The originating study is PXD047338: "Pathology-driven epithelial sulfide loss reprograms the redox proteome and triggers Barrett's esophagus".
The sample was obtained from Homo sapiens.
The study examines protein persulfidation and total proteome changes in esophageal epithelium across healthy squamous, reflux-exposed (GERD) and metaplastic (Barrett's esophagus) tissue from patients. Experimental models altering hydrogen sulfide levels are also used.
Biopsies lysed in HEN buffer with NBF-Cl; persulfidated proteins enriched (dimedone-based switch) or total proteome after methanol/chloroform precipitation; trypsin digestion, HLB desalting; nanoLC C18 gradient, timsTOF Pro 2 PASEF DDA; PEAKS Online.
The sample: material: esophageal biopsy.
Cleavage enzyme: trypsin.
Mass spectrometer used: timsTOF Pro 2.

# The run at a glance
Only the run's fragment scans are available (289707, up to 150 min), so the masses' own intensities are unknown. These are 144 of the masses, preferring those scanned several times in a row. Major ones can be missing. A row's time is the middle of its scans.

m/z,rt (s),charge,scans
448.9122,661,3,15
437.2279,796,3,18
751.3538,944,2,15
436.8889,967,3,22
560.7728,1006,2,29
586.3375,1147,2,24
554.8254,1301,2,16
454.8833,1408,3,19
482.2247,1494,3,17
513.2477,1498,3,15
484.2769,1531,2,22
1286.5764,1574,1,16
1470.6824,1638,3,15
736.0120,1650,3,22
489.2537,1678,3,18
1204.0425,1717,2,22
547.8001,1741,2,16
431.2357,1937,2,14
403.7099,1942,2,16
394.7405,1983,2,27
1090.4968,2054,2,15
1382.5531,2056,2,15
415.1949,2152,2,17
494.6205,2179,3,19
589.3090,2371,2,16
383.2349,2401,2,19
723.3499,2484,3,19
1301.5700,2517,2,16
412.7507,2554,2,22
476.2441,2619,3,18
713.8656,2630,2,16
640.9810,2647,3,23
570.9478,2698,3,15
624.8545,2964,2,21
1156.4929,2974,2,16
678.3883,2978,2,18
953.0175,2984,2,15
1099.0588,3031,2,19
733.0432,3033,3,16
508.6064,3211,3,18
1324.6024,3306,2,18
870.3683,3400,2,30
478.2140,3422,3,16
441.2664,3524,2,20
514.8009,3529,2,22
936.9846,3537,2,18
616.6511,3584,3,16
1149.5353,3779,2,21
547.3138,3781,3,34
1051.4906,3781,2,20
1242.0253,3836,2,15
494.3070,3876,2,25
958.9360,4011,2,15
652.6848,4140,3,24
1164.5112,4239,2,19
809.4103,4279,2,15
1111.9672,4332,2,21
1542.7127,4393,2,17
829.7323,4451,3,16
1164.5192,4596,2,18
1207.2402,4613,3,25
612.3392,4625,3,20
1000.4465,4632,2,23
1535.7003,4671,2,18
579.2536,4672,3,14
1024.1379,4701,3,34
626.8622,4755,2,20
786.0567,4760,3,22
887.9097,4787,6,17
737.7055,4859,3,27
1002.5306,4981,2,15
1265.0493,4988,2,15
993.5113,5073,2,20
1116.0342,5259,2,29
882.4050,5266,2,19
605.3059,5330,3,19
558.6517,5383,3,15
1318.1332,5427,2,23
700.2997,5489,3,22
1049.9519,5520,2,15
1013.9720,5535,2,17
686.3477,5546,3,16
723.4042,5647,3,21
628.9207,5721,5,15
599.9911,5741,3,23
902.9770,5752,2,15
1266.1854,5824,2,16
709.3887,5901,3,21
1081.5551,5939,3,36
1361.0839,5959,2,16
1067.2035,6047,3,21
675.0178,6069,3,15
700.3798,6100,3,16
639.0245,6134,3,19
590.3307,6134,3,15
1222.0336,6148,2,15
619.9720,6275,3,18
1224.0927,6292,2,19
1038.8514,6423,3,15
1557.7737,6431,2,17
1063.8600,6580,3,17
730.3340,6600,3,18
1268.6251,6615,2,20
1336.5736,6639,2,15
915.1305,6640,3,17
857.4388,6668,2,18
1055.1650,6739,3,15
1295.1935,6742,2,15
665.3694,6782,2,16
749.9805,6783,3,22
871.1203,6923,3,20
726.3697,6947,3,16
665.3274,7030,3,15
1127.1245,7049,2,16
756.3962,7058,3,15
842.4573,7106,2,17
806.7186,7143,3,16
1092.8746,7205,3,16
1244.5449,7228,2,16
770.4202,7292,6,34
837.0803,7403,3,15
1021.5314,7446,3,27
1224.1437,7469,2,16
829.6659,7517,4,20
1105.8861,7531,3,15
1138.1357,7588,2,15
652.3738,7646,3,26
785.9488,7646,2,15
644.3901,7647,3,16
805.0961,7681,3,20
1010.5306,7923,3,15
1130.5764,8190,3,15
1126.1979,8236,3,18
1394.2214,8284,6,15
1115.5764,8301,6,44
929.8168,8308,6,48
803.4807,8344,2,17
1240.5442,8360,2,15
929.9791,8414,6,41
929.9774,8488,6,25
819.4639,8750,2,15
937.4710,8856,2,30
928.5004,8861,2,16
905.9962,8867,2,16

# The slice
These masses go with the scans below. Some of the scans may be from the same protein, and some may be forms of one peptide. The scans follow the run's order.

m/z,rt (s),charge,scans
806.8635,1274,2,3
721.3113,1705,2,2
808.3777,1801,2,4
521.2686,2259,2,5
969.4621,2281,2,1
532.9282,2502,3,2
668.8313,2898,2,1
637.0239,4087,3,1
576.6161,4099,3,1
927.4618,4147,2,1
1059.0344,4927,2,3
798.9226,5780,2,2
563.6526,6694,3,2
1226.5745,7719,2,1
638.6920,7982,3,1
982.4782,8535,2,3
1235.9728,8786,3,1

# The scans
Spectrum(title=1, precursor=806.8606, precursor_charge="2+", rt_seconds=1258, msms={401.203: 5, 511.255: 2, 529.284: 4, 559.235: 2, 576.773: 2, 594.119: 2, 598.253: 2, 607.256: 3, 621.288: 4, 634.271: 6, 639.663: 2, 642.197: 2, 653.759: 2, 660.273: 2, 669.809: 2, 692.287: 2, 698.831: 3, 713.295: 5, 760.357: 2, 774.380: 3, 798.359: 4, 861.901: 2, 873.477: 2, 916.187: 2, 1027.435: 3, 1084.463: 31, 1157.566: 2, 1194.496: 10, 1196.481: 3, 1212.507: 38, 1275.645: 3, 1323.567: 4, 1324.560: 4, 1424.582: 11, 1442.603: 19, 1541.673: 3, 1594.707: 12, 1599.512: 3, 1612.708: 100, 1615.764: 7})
Peak labels: none made
Suggested sequence: unknown

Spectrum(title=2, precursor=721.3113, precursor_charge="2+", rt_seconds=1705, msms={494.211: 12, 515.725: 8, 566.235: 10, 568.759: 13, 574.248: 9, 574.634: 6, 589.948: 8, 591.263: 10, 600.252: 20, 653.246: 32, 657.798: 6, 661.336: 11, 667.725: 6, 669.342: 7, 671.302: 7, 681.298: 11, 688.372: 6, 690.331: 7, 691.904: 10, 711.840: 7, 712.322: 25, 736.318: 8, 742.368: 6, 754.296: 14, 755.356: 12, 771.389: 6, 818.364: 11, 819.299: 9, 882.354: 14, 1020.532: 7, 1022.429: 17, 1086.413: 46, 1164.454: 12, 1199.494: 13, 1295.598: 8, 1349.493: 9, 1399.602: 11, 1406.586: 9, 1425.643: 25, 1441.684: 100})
Peak labels: 653.246 y5, 754.296 y6 +T, 882.354 y7 +Q, 1086.413 y9 +GM[+15.9949], 1199.494 y10 +L, 600.252 y10++, 671.302 b6-NH3
Suggested sequence: EILGM[+15.9949]QTSEM[+15.9949]DR, 0.99
Source protein: Sickle tail protein homolog (KIAA1217, Q5T5P2)

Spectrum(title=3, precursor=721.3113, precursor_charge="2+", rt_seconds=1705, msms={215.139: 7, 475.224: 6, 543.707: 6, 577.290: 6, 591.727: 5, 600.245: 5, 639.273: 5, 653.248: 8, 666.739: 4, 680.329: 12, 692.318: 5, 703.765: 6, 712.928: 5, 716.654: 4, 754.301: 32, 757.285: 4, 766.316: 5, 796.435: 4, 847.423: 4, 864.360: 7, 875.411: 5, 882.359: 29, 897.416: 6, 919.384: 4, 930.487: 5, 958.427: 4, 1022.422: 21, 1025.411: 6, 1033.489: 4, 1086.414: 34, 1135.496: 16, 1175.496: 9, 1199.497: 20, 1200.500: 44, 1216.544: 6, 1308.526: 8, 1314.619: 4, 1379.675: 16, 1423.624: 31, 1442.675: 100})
Same precursor as scan 2 and at about the same time. Recurring here: scan 2's y5, y6, y7, y9, y10 and y10++.
Peak labels: 653.248 y5, 754.301 y6 +T, 882.359 y7 +Q, 1086.414 y9 +GM[+15.9949], 543.707 y9++, 1199.497 y10 +L, 600.245 y10++, 1022.422 y9-CH4SO, 1135.496 y10-CH4SO, 215.139 a2
Suggested sequence: EILGM[+15.9949]QTSEM[+15.9949]DR, 0.90
Source protein: Sickle tail protein homolog (KIAA1217, Q5T5P2)

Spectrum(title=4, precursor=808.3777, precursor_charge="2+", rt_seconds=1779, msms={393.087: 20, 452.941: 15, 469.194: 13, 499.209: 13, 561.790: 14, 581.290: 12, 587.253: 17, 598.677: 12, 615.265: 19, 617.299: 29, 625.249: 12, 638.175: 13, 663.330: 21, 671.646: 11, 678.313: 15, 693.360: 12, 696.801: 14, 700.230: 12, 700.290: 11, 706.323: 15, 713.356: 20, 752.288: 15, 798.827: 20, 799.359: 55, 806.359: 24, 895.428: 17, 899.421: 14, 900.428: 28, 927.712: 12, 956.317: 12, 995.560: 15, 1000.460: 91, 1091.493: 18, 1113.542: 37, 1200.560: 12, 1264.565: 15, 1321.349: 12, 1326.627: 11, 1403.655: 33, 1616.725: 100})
Peak labels: 713.356 y6, 899.421 y8 +GE, 1000.460 y9 +T, 1113.542 y10 +L
Suggested sequence: VDNSSLTGESEPQPR, 0.90
Source protein: Potassium-transporting ATPase alpha chain 2 (ATP12A, P54707)

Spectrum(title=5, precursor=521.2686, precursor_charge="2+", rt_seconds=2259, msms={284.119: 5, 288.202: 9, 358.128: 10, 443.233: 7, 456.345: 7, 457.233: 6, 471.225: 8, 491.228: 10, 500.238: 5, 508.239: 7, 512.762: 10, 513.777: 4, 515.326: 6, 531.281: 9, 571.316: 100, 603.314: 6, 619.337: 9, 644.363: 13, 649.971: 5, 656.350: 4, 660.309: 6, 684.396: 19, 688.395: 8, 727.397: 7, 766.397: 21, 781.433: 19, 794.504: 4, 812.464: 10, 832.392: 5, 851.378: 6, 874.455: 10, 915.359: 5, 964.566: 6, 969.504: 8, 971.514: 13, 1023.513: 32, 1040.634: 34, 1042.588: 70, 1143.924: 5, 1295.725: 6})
Peak labels: 288.202 y2 +IR, 571.316 y5 +PAD, 684.396 y6 +I, 812.464 y7 +Q, 471.225 b5, 457.233 y4-NH3, 512.762 precursor-NH3++
Suggested sequence: GGDQIPADIR, 0.80
Source protein: Potassium-transporting ATPase alpha chain 2 (ATP12A, P54707), if the peptide is right

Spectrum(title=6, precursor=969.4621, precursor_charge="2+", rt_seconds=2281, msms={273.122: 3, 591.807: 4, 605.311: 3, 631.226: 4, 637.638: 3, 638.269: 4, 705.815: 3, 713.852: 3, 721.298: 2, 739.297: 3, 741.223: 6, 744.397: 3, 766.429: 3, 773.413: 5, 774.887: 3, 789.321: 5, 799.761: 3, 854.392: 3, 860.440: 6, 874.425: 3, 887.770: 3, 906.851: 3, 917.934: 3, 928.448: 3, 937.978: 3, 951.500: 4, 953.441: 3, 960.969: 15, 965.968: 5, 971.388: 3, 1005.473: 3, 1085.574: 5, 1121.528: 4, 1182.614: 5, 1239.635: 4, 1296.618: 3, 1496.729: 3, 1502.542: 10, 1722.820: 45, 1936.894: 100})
Peak labels: 773.413 y7, 860.440 y8 +S, 1085.574 y10 +PQ, 1182.614 y11 +P, 591.807 y11++, 1239.635 y12 +G, 1496.729 y14 +EQ, 1722.820 y16 +PE, 739.297 b7-NH3, 960.969 precursor-NH3++
Suggested sequence: SQPEEQGPPQSPASETIR, 0.90
Source protein: Ankyrin repeat domain-containing protein 35 (ANKRD35, Q8N283)

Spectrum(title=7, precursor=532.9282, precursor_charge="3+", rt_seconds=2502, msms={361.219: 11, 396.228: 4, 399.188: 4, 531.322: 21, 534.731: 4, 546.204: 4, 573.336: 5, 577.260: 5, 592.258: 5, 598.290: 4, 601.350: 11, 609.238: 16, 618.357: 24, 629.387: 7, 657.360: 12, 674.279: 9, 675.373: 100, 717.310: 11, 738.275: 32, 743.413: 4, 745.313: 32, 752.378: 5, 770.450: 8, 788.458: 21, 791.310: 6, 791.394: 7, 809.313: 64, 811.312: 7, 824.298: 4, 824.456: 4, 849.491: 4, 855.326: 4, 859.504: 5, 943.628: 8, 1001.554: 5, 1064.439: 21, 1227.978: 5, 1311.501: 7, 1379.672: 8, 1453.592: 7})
Peak labels: 361.219 y3 +VSR, 531.322 y5 +GL, 618.357 y6 +S, 675.373 y7 +G, 788.458 y8 +L, 859.504 y9 +A, 609.238 b5, 738.275 b6 +E, 809.313 b7 +A, 657.360 y7-H2O, 770.450 y8-H2O, 674.279 b6-CH4SO, 745.313 b7-CH4SO, 791.310 b7-H2O
Suggested sequence: KM[+15.9949]M[+15.9949]ADEALGSGLVSR, 0.99
Source protein: Delta(3,5)-Delta(2,4)-dienoyl-CoA isomerase, mitochondrial (ECH1, Q13011)

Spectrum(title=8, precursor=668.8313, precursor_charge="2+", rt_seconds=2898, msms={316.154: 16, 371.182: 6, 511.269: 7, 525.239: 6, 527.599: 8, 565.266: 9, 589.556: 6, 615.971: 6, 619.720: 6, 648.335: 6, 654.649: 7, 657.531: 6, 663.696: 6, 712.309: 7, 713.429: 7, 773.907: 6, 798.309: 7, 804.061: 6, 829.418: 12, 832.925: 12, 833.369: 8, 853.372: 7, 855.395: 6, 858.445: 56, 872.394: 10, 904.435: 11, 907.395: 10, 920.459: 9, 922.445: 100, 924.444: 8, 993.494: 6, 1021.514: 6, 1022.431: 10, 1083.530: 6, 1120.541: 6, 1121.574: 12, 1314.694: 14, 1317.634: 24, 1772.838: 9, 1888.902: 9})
Peak labels: 712.309 y6, 922.445 y8 +PL, 1021.514 y9 +V, 858.445 y8-CH4SO, 904.435 y8-H2O
Suggested sequence: SEVVPLSGM[+15.9949]M[+15.9949]VR, 0.90
Source protein: Sickle tail protein homolog (KIAA1217, Q5T5P2)

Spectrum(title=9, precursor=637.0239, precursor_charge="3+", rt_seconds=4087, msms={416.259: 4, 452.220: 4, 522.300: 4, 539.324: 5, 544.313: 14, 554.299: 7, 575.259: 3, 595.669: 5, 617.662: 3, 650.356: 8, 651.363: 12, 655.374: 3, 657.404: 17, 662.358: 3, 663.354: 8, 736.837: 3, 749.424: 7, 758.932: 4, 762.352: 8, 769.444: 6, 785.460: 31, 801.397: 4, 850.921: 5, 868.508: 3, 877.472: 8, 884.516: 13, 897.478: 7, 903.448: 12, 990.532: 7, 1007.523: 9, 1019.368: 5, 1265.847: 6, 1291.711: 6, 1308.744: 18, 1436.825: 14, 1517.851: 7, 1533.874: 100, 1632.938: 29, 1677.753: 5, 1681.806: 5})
Peak labels: 416.259 y3 +QLR, 544.313 y4 +Q, 657.404 y5 +L, 785.460 y6 +Q, 884.516 y7 +V, 1308.744 y11, 1436.825 y12 +K, 1533.874 y13 +P, 1632.938 y14 +V, 897.478 b8, 1291.711 y11-NH3, 758.932 y13-NH3++, 1007.523 b9-H2O, 554.299 b10-NH3++, 522.300 int(PKPQA), 650.356 int(PKPQAQ)
Suggested sequence: EFVPKPQAQVQLQQLR, 0.99
Source protein: Ankyrin repeat domain-containing protein 35 (ANKRD35, Q8N283)

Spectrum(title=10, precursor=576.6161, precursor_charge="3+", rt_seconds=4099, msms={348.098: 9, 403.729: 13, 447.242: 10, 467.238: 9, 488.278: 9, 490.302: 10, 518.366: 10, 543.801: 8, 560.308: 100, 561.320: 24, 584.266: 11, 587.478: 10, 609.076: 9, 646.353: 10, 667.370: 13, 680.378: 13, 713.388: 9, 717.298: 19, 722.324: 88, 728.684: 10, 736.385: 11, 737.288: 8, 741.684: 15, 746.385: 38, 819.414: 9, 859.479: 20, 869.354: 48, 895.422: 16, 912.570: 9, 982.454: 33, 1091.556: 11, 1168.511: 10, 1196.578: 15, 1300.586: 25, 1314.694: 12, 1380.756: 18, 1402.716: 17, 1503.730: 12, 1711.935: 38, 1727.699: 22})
Peak labels: 560.308 y5, 746.385 y6 +W, 859.479 y7 +L, 722.324 b6, 869.354 b7 +M[+15.9949], 1168.511 b9 +LW
Suggested sequence: RPM[+15.9949]SAYM[+15.9949]LWLNASR, 0.90
Source protein: FACT complex subunit SSRP1 (SSRP1, Q08945)

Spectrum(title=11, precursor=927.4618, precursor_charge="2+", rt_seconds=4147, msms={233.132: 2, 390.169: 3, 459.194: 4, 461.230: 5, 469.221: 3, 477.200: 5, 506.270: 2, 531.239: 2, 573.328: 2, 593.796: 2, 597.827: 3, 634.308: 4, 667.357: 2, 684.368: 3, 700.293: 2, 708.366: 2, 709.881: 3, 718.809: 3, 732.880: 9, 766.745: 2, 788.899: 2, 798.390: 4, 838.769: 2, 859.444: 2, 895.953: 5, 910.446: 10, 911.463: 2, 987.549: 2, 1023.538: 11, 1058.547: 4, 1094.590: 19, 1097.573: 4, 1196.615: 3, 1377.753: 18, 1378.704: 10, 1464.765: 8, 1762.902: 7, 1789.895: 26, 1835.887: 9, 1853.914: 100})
Peak labels: 634.308 y5, 910.446 y7 +YI, 1023.538 y8 +I, 1094.590 y9 +A, 1377.753 y12 +PSV, 1464.765 y13 +S, 732.880 y13++, 390.169 b3 +M[+15.9949]LE, 477.200 b4 +S, 788.899 y14-NH3++, 459.194 b4-H2O, 233.132 a2, 1853.914 precursor
Suggested sequence: M[+15.9949]LESPSVAIYIKDESR, 0.90
Source protein: Sickle tail protein homolog (KIAA1217, Q5T5P2)

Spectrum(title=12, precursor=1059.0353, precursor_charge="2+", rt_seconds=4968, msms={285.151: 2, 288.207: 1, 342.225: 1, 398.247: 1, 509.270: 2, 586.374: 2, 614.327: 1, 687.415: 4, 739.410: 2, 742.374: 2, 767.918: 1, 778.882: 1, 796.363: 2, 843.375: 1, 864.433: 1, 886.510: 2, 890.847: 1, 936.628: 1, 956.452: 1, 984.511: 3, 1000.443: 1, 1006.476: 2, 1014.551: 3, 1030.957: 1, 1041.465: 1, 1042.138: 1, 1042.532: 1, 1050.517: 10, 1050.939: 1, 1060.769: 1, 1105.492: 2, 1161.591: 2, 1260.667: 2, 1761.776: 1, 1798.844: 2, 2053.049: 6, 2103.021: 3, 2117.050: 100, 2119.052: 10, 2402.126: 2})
Peak labels: 288.207 y2 +LR, 586.374 y5 +NAI, 687.415 y6 +T, 886.510 y8 +QA, 1014.551 y9 +Q, 1161.591 y10 +M[+15.9949], 1260.667 y11 +V, 285.151 b3 +NLG, 398.247 b4 +I, 742.374 b7 +ESQ, 956.452 b9 +DV, 509.270 b5-H2O, 1050.517 precursor-NH3++
Suggested sequence: NLGIESQDVM[+15.9949]QQATNAILR, 0.99
Source protein: Probable ATP-dependent RNA helicase DDX46 (DDX46, Q7L014)

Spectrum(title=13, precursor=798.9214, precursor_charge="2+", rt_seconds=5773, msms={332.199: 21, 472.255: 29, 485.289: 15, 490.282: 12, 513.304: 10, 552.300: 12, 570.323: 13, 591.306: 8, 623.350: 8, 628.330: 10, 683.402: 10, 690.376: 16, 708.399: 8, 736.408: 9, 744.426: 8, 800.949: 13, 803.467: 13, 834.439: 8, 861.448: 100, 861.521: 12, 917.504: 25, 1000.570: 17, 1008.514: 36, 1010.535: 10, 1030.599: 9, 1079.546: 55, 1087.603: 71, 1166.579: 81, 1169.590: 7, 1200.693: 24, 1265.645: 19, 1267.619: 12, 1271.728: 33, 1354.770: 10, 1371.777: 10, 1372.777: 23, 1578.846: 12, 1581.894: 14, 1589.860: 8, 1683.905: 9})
Peak labels: 861.448 y7, 1008.514 y8 +F, 1079.546 y9 +A, 1166.579 y10 +S, 1265.645 y11 +V, 332.199 b3 +ALF, 736.408 b7
Suggested sequence: ALFVSAFPQQLTM[+15.9949]K, 0.90
Source protein: Sickle tail protein homolog (KIAA1217, Q5T5P2)

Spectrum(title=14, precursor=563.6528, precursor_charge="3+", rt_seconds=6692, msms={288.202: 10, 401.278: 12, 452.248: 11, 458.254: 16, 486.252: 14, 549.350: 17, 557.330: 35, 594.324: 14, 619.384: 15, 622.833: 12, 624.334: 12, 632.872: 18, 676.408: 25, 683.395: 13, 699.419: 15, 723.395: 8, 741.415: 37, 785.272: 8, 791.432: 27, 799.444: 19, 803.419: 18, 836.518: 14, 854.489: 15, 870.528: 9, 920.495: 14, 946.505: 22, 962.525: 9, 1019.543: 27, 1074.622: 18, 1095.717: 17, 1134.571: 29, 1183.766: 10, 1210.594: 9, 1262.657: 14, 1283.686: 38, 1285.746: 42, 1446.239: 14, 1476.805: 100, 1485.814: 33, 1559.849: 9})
Peak labels: 288.202 y2 +LR, 401.278 y3 +L, 619.384 y5 +AF, 676.408 y6 +G, 791.432 y7 +D, 920.495 y8 +E, 1019.543 y9 +V, 1134.571 y10 +D, 1262.657 y11 +K, 1476.805 y13 +TL, 622.833 y11-H2O++, 458.254 int(TLKD)
Suggested sequence: LVTLKDVEDGAFLLR, 0.99
Source protein: Sickle tail protein homolog (KIAA1217, Q5T5P2)
Another precursor seems to contribute: EALKEAVILPIKFPHLFTGK (4+, m/z 563.58): 452.248 y4, 799.444 y7, 854.489 b8, 946.505 y8

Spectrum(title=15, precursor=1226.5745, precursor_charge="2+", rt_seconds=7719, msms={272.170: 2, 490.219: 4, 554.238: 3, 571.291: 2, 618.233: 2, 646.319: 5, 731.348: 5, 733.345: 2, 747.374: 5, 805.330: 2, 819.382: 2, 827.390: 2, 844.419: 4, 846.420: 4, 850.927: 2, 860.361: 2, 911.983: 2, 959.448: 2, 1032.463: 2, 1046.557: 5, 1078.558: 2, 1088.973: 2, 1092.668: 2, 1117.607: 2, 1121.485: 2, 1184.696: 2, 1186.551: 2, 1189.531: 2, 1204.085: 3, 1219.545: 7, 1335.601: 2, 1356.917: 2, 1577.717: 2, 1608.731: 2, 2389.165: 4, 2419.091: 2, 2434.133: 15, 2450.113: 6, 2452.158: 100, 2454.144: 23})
Peak labels: 490.219 y4, 646.319 y6 +GV, 747.374 y7 +T, 846.420 y8 +V, 1046.557 y10 +SI, 1117.607 y11 +A, 1608.731 y15, 731.348 b7, 844.419 b8 +L, 959.448 b9 +D, 1335.601 b12 +DNF, 571.291 y5-H2O, 827.390 b8-NH3
Suggested sequence: NAADM[+15.9949]VLLDDNFASIVTGVEEGR, 0.90
Source protein: Potassium-transporting ATPase alpha chain 2 (ATP12A, P54707)

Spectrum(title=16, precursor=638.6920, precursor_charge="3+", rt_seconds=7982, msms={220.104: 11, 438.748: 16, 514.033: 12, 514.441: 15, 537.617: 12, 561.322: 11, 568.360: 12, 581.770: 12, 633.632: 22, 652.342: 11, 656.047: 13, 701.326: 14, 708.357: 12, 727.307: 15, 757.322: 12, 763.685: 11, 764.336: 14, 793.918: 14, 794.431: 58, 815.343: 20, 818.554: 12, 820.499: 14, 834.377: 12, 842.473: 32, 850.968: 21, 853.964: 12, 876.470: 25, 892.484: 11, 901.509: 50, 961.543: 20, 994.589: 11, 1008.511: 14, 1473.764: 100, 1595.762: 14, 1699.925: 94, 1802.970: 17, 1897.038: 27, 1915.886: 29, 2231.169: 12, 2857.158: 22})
Peak labels: 876.470 y8, 438.748 y8++, 1473.764 y13, 1699.925 y15 +LL, 892.484 y16-NH3++
Suggested sequence: LTLLSLLHM[+15.9949]PFTIAAEK, 0.60
Source protein: Antigen peptide transporter 2 (TAP2, Q03519), if the peptide is right

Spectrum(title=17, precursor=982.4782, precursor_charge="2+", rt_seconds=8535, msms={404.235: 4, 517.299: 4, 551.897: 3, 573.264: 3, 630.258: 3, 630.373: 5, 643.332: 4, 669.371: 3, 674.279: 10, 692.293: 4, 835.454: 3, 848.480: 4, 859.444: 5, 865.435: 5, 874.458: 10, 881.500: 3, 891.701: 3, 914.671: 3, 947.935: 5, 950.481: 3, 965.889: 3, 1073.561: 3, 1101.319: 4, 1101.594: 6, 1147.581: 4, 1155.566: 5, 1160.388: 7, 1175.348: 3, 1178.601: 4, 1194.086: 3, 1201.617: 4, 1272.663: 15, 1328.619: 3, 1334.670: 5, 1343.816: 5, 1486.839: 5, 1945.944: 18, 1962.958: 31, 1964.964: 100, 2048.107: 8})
Peak labels: 517.299 y4, 874.458 y7 +DEL, 1272.663 y11, 1486.839 y13 +TI, 865.435 y16++ +GEG, 692.293 b7, 674.279 b7-H2O, 950.481 precursor-CH4SO++
Suggested sequence: SM[+15.9949]GEGTIN[+0.9840]GLLDELLQTR, 0.30
Source protein: Caspase-1 (CASP1, P29466) (or a close relative), if the peptide is right

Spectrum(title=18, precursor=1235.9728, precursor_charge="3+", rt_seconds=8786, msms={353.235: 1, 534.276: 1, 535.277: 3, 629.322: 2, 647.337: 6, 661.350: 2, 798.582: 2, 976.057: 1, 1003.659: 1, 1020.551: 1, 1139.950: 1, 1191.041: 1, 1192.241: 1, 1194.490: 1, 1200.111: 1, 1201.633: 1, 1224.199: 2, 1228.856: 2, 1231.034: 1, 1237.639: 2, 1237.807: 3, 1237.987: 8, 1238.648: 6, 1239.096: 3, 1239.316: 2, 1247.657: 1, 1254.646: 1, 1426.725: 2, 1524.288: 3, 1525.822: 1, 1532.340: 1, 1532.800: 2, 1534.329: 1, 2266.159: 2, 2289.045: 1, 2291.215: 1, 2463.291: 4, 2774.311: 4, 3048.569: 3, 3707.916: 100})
Peak labels: none made
Suggested sequence: unassigned

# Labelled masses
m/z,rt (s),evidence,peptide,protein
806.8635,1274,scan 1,unassigned,-
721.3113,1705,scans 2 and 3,EILGM[+15.9949]QTSEM[+15.9949]DR,KIAA1217
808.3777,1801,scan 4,VDNSSLTGESEPQPR,ATP12A
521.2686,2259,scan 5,GGDQIPADIR (uncertain),"ATP12A, if the peptide is right"
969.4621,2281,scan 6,SQPEEQGPPQSPASETIR,ANKRD35
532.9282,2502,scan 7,KM[+15.9949]M[+15.9949]ADEALGSGLVSR,ECH1
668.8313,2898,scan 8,SEVVPLSGM[+15.9949]M[+15.9949]VR,KIAA1217
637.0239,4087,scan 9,EFVPKPQAQVQLQQLR,ANKRD35
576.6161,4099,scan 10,RPM[+15.9949]SAYM[+15.9949]LWLNASR,SSRP1
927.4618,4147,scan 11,M[+15.9949]LESPSVAIYIKDESR,KIAA1217
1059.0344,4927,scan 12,NLGIESQDVM[+15.9949]QQATNAILR,DDX46
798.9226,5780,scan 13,ALFVSAFPQQLTM[+15.9949]K,KIAA1217
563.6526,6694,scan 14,LVTLKDVEDGAFLLR,KIAA1217
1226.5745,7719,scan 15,NAADM[+15.9949]VLLDDNFASIVTGVEEGR,ATP12A
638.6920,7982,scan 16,LTLLSLLHM[+15.9949]PFTIAAEK (uncertain),"TAP2, if the peptide is right"
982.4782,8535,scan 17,SM[+15.9949]GEGTIN[+0.9840]GLLDELLQTR (only a guess),"CASP1 (or a close relative), if the peptide is right"
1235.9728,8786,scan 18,unassigned,-

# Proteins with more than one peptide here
- Scans 2, 3, 8, 11, 13 and 14: 5 peptides of Sickle tail protein homolog (KIAA1217, Q5T5P2). These scans cover residues 77-88, 212-241, 745-759 and 874-885 of its 1943 residues.
- Scans 4 and 15: 2 peptides of Potassium-transporting ATPase alpha chain 2 (ATP12A, P54707). These scans cover residues 228-242 and 759-781 of its 1039 residues. Scan 5 may belong here too.
- Scans 6 and 9: 2 peptides of Ankyrin repeat domain-containing protein 35 (ANKRD35, Q8N283). These scans cover residues 420-437 and 655-670 of its 1001 residues.